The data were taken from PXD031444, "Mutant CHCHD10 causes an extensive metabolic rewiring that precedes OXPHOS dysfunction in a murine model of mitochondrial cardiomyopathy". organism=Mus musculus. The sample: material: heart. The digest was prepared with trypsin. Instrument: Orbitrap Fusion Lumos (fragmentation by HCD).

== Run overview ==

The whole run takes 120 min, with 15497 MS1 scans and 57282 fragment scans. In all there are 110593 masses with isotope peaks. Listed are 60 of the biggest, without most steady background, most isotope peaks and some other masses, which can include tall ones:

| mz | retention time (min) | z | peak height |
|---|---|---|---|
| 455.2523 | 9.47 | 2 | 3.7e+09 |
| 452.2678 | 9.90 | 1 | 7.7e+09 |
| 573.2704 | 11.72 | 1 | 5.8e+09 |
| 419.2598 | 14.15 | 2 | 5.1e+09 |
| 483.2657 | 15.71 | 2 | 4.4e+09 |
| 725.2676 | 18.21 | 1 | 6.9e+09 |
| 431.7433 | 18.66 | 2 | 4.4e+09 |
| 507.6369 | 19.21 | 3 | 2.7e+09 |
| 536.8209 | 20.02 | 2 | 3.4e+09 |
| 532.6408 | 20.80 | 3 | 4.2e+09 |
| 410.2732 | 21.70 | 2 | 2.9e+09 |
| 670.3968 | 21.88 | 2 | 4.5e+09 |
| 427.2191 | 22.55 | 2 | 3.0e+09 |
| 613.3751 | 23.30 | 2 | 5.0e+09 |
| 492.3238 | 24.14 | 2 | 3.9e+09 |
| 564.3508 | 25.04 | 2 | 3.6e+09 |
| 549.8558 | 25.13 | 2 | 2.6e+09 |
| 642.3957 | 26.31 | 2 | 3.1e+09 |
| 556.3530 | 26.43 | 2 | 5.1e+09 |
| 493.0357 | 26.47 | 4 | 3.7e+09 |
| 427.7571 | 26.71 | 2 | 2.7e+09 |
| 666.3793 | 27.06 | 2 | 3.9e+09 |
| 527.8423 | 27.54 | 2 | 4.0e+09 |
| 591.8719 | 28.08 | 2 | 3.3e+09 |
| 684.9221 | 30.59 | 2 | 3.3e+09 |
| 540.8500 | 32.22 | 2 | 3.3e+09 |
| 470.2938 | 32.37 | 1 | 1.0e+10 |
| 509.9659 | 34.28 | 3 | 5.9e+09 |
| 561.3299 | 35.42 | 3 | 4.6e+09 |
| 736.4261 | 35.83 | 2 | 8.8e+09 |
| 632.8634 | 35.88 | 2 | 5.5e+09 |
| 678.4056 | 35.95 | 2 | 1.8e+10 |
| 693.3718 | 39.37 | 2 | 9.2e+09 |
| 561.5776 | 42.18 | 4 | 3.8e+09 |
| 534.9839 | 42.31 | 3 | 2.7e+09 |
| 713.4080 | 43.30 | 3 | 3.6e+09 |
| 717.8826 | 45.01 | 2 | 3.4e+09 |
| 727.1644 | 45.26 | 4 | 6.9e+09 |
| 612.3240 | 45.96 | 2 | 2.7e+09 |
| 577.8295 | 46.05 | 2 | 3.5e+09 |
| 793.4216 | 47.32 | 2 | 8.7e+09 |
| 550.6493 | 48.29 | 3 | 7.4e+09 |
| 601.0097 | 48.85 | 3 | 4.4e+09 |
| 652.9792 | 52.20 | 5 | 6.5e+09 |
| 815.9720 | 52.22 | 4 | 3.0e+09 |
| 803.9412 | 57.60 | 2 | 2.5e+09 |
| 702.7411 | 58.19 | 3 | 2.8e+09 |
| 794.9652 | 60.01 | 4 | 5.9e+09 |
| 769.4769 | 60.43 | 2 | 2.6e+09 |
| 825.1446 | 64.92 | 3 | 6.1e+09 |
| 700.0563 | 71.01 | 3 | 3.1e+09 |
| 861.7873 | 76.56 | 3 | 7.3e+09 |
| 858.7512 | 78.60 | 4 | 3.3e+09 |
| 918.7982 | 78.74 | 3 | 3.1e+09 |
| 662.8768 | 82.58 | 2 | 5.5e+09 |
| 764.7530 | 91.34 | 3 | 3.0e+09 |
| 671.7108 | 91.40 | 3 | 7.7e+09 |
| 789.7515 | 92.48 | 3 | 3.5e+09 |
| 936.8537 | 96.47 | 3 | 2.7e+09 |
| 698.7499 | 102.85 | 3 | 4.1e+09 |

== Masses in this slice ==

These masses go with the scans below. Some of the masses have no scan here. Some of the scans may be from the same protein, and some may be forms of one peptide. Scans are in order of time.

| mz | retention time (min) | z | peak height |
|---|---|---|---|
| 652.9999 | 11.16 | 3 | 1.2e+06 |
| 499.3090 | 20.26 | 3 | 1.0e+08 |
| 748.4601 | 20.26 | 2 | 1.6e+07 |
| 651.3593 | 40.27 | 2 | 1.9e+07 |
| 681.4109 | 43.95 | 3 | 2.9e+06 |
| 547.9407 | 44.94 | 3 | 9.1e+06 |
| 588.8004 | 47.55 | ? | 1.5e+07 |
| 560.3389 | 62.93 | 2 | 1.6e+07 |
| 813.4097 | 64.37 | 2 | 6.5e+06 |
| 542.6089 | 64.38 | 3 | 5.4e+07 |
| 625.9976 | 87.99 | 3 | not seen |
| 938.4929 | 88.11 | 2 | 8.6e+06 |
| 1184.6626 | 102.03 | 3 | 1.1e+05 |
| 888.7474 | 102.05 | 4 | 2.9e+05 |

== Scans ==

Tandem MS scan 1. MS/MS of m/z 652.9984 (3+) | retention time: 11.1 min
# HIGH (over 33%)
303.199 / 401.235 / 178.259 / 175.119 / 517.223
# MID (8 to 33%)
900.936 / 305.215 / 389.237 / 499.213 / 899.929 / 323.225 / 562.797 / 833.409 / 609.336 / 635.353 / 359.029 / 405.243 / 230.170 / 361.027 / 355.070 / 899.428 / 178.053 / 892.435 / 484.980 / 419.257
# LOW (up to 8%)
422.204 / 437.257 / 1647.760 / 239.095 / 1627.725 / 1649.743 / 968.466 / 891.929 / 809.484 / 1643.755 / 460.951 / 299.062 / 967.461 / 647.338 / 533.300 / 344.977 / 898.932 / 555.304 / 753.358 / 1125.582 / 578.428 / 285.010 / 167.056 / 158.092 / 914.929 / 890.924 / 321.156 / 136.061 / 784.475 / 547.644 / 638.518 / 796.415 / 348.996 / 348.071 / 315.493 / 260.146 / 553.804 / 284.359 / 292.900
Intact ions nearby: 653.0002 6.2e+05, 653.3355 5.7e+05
Match: (tmtpro)-NNNADAEDK(tmtpro)SDR
Certainty: strong
Other possibilities: none
From: Polyglutamine-binding protein 1 (Pqbp1, Q91VJ5)
Annotated peaks:
175.119: y1
305.215: intact tag
562.797: y7++
833.409: b5
405.243: y4++
419.257: b1
809.484: y4
647.338: b3
533.300: b2
158.092: y1-NH3

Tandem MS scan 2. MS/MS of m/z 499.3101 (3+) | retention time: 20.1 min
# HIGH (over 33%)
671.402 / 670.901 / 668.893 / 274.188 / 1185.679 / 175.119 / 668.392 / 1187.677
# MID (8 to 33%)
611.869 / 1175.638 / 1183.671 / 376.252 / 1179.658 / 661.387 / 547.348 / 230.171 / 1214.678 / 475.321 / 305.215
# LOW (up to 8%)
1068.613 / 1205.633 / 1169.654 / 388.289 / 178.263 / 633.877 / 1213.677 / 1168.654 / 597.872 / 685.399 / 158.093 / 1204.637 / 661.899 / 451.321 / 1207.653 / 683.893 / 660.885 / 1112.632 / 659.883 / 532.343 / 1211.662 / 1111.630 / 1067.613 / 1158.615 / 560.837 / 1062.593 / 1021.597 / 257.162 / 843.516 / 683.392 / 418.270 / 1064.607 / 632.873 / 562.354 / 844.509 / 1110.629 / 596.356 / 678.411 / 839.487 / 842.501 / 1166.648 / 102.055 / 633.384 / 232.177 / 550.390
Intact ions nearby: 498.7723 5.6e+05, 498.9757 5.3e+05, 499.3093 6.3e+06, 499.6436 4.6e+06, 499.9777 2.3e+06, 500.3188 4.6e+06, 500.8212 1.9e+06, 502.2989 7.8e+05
Match: (tmtpro)-AVGEK(tmtpro)EVR
Certainty: very strong
Other possibilities: none
From: NADH dehydrogenase [ubiquinone] 1 alpha subcomplex subunit 9, mitochondrial (Ndufa9, Q9DC69)
Annotated peaks:
274.188: y2
175.119: y1
611.869: b6++
376.252: b1
661.387: b4
547.348: b5++
475.321: b2
305.215: intact tag
158.093: y1-NH3
532.343: b3
560.837: y7++
1021.597: y6
257.162: y2-NH3
418.270: y4++
102.055: imm. E

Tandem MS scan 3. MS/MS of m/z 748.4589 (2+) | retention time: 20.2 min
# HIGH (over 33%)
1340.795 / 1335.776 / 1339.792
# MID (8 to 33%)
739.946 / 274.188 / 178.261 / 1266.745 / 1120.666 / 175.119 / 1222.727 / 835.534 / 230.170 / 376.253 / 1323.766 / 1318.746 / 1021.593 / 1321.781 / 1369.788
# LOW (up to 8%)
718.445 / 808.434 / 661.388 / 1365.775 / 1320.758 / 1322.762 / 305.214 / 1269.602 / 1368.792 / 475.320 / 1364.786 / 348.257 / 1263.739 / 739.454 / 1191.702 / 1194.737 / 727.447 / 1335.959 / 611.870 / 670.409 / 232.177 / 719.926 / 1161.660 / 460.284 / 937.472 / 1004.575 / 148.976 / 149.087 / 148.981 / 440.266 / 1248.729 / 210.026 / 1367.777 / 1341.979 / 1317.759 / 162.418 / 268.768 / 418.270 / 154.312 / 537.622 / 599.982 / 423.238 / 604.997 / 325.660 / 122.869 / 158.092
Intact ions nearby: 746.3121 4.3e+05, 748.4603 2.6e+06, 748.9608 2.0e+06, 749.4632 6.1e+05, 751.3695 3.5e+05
Same neutral mass as scan 2, at another charge and at about the same time. The peaks in common include scan 2's b1, b2, b4, b6++, y1, y2, y4++ and y6.
Match: (tmtpro)-AVGEK(tmtpro)EVR
Certainty: very strong
Other possibilities: none
From: NADH dehydrogenase [ubiquinone] 1 alpha subcomplex subunit 9, mitochondrial (Ndufa9, Q9DC69)
Annotated peaks:
739.946: p-NH3++
274.188: y2
1120.666: y7
175.119: y1
1222.727: b6
835.534: y4
376.253: b1
1021.593: y6
718.445: internal-VGEK(tmtpro)
661.388: b4
305.214: intact tag
475.320: b2
348.257: a1
739.454: p-H2O++
1194.737: a6
611.870: b6++
1004.575: y6-NH3
418.270: y4++
158.092: y1-NH3

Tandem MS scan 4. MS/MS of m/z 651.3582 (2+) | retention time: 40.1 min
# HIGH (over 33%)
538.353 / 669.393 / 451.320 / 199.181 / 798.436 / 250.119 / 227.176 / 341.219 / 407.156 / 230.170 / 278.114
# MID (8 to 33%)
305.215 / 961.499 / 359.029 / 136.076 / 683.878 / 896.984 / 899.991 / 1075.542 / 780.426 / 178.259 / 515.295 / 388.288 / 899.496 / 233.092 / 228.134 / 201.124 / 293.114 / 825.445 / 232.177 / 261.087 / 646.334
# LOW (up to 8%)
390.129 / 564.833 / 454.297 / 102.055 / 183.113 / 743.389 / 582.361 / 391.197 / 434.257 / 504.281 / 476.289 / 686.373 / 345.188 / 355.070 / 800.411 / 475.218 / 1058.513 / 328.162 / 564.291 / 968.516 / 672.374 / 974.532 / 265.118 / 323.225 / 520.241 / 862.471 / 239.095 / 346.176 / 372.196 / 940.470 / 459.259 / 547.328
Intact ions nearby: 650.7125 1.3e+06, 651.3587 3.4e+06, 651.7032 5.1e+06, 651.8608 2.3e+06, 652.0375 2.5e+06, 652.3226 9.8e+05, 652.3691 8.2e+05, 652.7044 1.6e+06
Match: LINYEMSK(tmtpro)
Certainty: very strong
Other possibilities: none
From: Mitochondrial pyruvate carrier 1 (Mpc1, P63030)
Annotated peaks:
538.353: y2
669.393: y3
451.320: y1
199.181: a2
798.436: y4
250.119: internal-NY-CO
227.176: b2
341.219: b3
407.156: internal-NYE
278.114: internal-NY
305.215: intact tag
961.499: y5
136.076: imm. Y
1075.542: y6
780.426: y4-H2O
228.134: internal-IN
293.114: internal-YE
102.055: imm. E
391.197: internal-INY
504.281: b4
476.289: a4
1058.513: y6-NH3
265.118: internal-YE-CO
520.241: internal-INYE

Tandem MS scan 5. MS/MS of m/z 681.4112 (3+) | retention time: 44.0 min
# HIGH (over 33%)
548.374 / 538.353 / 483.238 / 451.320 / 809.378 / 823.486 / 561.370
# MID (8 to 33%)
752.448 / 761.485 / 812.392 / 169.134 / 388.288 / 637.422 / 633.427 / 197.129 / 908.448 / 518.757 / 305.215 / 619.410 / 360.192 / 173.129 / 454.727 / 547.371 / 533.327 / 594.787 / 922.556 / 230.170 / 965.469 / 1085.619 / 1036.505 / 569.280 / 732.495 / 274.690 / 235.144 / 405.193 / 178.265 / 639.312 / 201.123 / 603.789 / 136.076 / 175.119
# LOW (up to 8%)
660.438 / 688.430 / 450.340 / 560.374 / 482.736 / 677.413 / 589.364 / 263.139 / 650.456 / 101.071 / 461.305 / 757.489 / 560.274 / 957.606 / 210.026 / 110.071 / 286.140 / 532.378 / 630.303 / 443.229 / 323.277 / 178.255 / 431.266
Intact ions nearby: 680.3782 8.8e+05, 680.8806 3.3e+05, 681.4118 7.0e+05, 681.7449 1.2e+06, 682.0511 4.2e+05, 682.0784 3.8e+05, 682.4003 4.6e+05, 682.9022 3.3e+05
Match: TVK(tmtpro)QPVYVADVSK(tmtpro)
Certainty: very strong
Other possibilities: none
From: NADH dehydrogenase [ubiquinone] 1 alpha subcomplex subunit 9, mitochondrial (Ndufa9, Q9DC69)
Annotated peaks:
538.353: y2
451.320: y1
823.486: y5
752.448: y4
761.485: b4
637.422: y3
633.427: b3
305.215: intact tag
619.410: y3-H2O
360.192: internal-PVY
173.129: a2
922.556: y6
1085.619: y7
201.123: b2
136.076: imm. Y
660.438: internal-VK(tmtpro)Q
101.071: imm. Q
757.489: internal-VK(tmtpro)QP
957.606: b6
286.140: internal-VAD

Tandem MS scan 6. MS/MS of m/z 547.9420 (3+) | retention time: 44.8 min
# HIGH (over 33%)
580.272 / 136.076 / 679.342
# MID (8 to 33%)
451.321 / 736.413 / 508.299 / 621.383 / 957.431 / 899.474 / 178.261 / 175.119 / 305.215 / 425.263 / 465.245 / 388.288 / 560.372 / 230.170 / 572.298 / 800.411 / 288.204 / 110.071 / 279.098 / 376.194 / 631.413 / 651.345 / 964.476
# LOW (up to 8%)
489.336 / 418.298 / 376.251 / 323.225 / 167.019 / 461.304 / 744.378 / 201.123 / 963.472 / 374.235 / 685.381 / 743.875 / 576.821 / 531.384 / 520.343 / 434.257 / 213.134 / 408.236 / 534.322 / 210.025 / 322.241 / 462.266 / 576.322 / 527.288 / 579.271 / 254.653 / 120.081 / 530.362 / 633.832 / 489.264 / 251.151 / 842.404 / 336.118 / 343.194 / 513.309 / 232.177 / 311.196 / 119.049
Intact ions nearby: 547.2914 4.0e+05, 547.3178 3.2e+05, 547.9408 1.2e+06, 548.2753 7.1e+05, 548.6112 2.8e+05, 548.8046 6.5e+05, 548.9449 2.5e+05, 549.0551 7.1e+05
Match: (tmtpro)-C(cam)DVYDIM(ox)HLR
Certainty: very strong
Other possibilities: none
From: NADH dehydrogenase [ubiquinone] 1 alpha subcomplex subunit 9, mitochondrial (Ndufa9, Q9DC69)
Annotated peaks:
580.272: b2
136.076: imm. Y
679.342: b3
736.413: y6-CH4SO
508.299: y4-CH4SO
621.383: y5-CH4SO
957.431: b5
899.474: y7-CH4SO
175.119: y1
305.215: intact tag
425.263: y3
465.245: b1
572.298: y4
800.411: y6
288.204: y2
110.071: imm. H
279.098: internal-YD
651.345: a3
963.472: y7
685.381: y5
213.134: y3++
408.236: y3-NH3
251.151: internal-HL
842.404: b4
343.194: y5++
311.196: y5-CH4SO++

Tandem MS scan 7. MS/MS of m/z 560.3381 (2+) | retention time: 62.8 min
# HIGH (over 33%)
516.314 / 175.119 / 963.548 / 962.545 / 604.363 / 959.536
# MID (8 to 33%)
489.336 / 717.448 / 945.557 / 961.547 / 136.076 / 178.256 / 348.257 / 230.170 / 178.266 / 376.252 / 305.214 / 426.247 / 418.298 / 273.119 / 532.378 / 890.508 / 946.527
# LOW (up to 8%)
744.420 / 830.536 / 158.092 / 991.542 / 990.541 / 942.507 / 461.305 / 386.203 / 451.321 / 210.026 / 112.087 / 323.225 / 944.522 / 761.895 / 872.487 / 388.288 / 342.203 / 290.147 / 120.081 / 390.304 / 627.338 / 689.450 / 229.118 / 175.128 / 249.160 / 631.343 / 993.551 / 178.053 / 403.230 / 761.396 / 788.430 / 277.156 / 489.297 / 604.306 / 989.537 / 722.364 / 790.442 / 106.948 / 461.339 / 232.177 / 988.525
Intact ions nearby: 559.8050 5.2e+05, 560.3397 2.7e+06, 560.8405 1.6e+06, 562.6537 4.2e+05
Match: (tmtpro)-ALDLLDR
Certainty: strong
Other possibilities: none
From: Mitogen-activated protein kinase 3 (Mapk3, Q63844) (or a close relative)
Annotated peaks:
516.314: y4
175.119: y1
604.363: b3
489.336: b2
717.448: b4
945.557: b6
348.257: a1
376.252: b1
305.214: intact tag
273.119: y2-NH3
744.420: y6
830.536: b5
158.092: y1-NH3
386.203: y3-NH3
112.087: imm. R-NH3
342.203: internal-LDL
290.147: y2
689.450: a4
229.118: internal-LD
631.343: y5
403.230: y3
461.339: a2

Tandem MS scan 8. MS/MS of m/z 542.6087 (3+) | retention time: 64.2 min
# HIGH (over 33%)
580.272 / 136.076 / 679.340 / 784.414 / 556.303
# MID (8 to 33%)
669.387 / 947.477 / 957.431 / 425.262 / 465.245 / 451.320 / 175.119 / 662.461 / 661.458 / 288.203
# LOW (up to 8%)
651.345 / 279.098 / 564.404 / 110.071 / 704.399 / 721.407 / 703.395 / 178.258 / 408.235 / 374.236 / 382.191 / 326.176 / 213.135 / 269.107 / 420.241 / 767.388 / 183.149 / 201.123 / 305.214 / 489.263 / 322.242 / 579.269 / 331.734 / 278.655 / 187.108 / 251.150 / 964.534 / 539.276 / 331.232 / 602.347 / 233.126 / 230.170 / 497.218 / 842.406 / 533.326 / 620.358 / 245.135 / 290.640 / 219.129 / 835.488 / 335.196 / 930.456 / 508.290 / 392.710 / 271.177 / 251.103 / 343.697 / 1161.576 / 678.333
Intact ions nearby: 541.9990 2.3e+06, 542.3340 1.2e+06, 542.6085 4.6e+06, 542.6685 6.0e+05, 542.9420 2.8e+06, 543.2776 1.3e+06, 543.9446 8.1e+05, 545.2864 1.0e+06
Relative to scan 6, this peptide measures about 16.00 Da lighter. The peaks in common include that scan's b2, b3, b4, b5, y1, y2, y3 and y3++. Shifted by that mass, divided by the ion's charge: scan 6's y4 to 556.303, y5 to 669.387, y5++ to 335.196, y6 to 784.414, y7 to 947.477.
Match: (tmtpro)-C(cam)DVYDIMHLR
Certainty: very strong
Other possibilities: none
From: NADH dehydrogenase [ubiquinone] 1 alpha subcomplex subunit 9, mitochondrial (Ndufa9, Q9DC69)
Annotated peaks:
580.272: b2
136.076: imm. Y
679.340: b3
784.414: y6
556.303: y4
669.387: y5
947.477: y7
957.431: b5
425.262: y3
465.245: b1
175.119: y1
288.203: y2
651.345: a3
279.098: internal-YD
110.071: imm. H
408.235: y3-NH3
382.191: internal-IMH
213.135: y3++
269.107: internal-MH
767.388: y6-NH3
305.214: intact tag
278.655: y4++
251.150: internal-HL
539.276: y4-NH3
497.218: internal-DIMH
842.406: b4
335.196: y5++
930.456: y7-NH3
392.710: y6++
271.177: y2-NH3
251.103: internal-YD-CO
1161.576: y9

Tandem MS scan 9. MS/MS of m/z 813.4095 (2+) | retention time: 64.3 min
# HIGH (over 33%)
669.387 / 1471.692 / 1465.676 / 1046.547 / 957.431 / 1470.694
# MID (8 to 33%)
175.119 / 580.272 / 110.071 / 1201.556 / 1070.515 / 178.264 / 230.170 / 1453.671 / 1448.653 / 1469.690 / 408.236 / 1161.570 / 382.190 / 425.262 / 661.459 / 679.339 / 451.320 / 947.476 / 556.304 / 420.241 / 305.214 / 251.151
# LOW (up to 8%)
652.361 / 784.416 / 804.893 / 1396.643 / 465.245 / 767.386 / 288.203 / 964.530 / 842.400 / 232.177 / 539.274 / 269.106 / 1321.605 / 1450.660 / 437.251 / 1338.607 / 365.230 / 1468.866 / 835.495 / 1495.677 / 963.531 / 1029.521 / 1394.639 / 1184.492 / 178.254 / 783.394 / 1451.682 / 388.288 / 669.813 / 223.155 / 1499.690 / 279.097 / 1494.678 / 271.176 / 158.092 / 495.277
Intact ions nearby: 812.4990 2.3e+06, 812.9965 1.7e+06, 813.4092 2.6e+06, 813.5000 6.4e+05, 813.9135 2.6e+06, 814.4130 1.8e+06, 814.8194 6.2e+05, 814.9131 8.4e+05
The same neutral mass as scan 8, at another charge and at about the same time. The peaks in common include that scan's y1, y2, y3, y4, y5, y6, y7 and y9.
Match: (tmtpro)-C(cam)DVYDIMHLR
Certainty: very strong
Other possibilities: none
From: NADH dehydrogenase [ubiquinone] 1 alpha subcomplex subunit 9, mitochondrial (Ndufa9, Q9DC69)
Annotated peaks:
669.387: y5
1046.547: y8
957.431: b5
175.119: y1
580.272: b2
110.071: imm. H
1201.556: b7
1070.515: b6
408.236: y3-NH3
1161.570: y9
382.190: internal-IMH
425.262: y3
679.339: b3
947.476: y7
556.304: y4
305.214: intact tag
251.151: internal-HL
652.361: y5-NH3
784.416: y6
804.893: p-NH3++
465.245: b1
767.386: y6-NH3
288.203: y2
842.400: b4
539.274: y4-NH3
269.106: internal-MH
437.251: a1
1338.607: b8
1029.521: y8-NH3
669.813: b8++
223.155: internal-HL-CO
279.097: internal-YD
271.176: y2-NH3
158.092: y1-NH3
495.277: internal-IMHL

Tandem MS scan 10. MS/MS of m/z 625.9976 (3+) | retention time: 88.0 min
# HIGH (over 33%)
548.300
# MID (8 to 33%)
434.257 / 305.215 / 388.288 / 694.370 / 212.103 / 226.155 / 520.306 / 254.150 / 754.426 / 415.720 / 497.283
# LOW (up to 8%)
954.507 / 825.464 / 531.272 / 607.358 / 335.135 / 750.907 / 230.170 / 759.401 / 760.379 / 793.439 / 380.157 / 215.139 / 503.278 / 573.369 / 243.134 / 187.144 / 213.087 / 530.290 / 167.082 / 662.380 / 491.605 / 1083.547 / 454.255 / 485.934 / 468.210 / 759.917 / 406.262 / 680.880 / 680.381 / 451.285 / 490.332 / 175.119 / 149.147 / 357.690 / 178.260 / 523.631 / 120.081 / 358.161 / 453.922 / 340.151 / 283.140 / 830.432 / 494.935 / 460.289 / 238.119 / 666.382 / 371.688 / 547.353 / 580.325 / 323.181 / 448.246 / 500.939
Match: (tmtpro)-SSTNVEEAFFTLAR
Certainty: very strong
Other possibilities: none
From: Ras-related protein Rab-8B (Rab8b, P61028)
Annotated peaks:
305.215: intact tag
694.370: b4
754.426: y6
954.507: y8
825.464: y7
607.358: y5
793.439: b5
1083.547: y9
451.285: a2
175.119: y1
120.081: imm. F
460.289: y4
580.325: b3

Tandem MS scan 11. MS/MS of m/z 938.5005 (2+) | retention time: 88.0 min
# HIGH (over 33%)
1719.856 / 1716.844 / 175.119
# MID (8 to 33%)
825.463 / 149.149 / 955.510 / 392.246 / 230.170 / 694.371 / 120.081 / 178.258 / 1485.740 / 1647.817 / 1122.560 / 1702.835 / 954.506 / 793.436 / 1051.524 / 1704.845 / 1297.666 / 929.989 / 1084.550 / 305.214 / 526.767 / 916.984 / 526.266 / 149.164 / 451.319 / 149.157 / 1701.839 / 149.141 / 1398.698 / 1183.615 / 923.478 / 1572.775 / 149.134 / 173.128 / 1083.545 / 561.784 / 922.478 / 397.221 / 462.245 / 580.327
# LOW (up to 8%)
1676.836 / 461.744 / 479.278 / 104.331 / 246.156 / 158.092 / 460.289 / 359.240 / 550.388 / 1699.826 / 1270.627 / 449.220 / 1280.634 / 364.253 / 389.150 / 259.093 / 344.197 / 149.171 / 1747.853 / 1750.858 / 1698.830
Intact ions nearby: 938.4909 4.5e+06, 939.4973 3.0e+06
The same neutral mass as scan 10, at another charge and at about the same time. Recurring here: that scan's b3, b4, b5, y1, y4, y7, y8 and y9.
Match: (tmtpro)-SSTNVEEAFFTLAR
Certainty: strong
Other possibilities: none
From: Ras-related protein Rab-8B (Rab8b, P61028)
Annotated peaks:
175.119: y1
825.463: y7
392.246: b1
694.371: b4
120.081: imm. F
1122.560: b8
954.506: y8
793.436: b5
1051.524: b7
929.989: p-NH3++
305.214: intact tag
1398.698: b10-H2O
923.478: b6 iso1
1083.545: y9
922.478: b6
580.327: b3
479.278: b2
246.156: y2
158.092: y1-NH3
460.289: y4
359.240: y3
364.253: a1

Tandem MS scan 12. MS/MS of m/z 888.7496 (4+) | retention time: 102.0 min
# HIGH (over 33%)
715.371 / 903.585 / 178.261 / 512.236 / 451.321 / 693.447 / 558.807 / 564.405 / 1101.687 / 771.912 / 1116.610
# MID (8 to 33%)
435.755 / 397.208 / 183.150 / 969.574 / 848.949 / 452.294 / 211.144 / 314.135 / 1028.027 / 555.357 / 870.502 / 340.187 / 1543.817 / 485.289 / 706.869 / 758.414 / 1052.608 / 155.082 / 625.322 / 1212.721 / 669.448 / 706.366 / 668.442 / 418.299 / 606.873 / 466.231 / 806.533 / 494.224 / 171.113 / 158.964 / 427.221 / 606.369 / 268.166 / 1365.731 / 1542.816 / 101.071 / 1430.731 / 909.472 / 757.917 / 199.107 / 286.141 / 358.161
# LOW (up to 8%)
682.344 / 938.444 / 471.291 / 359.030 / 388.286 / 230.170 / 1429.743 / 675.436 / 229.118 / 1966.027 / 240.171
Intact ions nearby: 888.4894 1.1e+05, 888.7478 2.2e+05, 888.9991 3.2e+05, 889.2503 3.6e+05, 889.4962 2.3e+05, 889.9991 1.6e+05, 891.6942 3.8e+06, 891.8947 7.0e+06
Match: (tmtpro)-IHISDVM(ox)PTDLPGLEDLGVQPTPLELK(tmtpro)
Certainty: very strong
Other possibilities: none
From: NADH dehydrogenase [ubiquinone] 1 alpha subcomplex subunit 9, mitochondrial (Ndufa9, Q9DC69)
Annotated peaks:
715.371: b10++
903.585: y5
512.236: internal-PGLED
451.321: y1
693.447: y3
558.807: b7++
564.405: y2
1101.687: y7
771.912: b11++
1116.610: b7
435.755: b5++
397.208: internal-PGLE
183.150: internal-LP-CO
969.574: b6
848.949: b13++
452.294: y5++
211.144: internal-LP
314.135: internal-PTD
555.357: b2
870.502: b5
340.187: internal-PLE
1543.817: b11 iso1
485.289: b6++
706.869: b10-H2O++ iso1
1052.608: b7-CH4SO
155.082: internal-PG
625.322: internal-PGLEDL
1212.721: y8-NH3
706.366: b10-H2O++
668.442: b3
418.299: b1
606.873: y8-H2O++ iso1
806.533: y4
171.113: internal-GL
427.221: internal-PTDL
606.369: y8-H2O++
268.166: internal-LPG
1365.731: b10-CH4SO
1542.816: b11
101.071: imm. Q
199.107: internal-PT
286.141: internal-DLG
358.161: internal-LED
1429.743: b10
675.436: y3-H2O
229.118: internal-DL

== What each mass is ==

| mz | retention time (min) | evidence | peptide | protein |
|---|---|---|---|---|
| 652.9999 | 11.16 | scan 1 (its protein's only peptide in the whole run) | (tmtpro)-NNNADAEDK(tmtpro)SDR | Pqbp1 (rests on one peptide) |
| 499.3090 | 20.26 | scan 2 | (tmtpro)-AVGEK(tmtpro)EVR | Ndufa9 |
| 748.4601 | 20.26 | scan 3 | (tmtpro)-AVGEK(tmtpro)EVR | Ndufa9 |
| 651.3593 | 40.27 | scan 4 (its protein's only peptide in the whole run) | LINYEMSK(tmtpro) | Mpc1 (rests on one peptide) |
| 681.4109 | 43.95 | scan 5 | TVK(tmtpro)QPVYVADVSK(tmtpro) | Ndufa9 |
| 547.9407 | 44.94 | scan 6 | (tmtpro)-C(cam)DVYDIM(ox)HLR | Ndufa9 |
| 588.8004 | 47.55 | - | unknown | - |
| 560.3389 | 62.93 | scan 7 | (tmtpro)-ALDLLDR | Mapk3 (or a close relative) |
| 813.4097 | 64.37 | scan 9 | (tmtpro)-C(cam)DVYDIMHLR | Ndufa9 |
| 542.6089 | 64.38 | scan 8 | (tmtpro)-C(cam)DVYDIMHLR | Ndufa9 |
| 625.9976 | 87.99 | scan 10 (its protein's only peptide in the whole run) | (tmtpro)-SSTNVEEAFFTLAR | Rab8b (rests on one peptide) |
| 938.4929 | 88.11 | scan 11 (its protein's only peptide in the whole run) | (tmtpro)-SSTNVEEAFFTLAR | Rab8b (rests on one peptide) |
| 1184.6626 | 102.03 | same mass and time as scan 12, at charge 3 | (tmtpro)-IHISDVM(ox)PTDLPGLEDLGVQPTPLELK(tmtpro) | Ndufa9 |
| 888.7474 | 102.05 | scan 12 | (tmtpro)-IHISDVM(ox)PTDLPGLEDLGVQPTPLELK(tmtpro) | Ndufa9 |

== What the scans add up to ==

- Scans 2, 3, 5, 6, 8, 9 and 12: 4 peptides of NADH dehydrogenase [ubiquinone] 1 alpha subcomplex subunit 9, mitochondrial (Ndufa9, Q9DC69). These scans cover residues 86-95, 185-192, 235-247 and 322-348 of its 377 residues.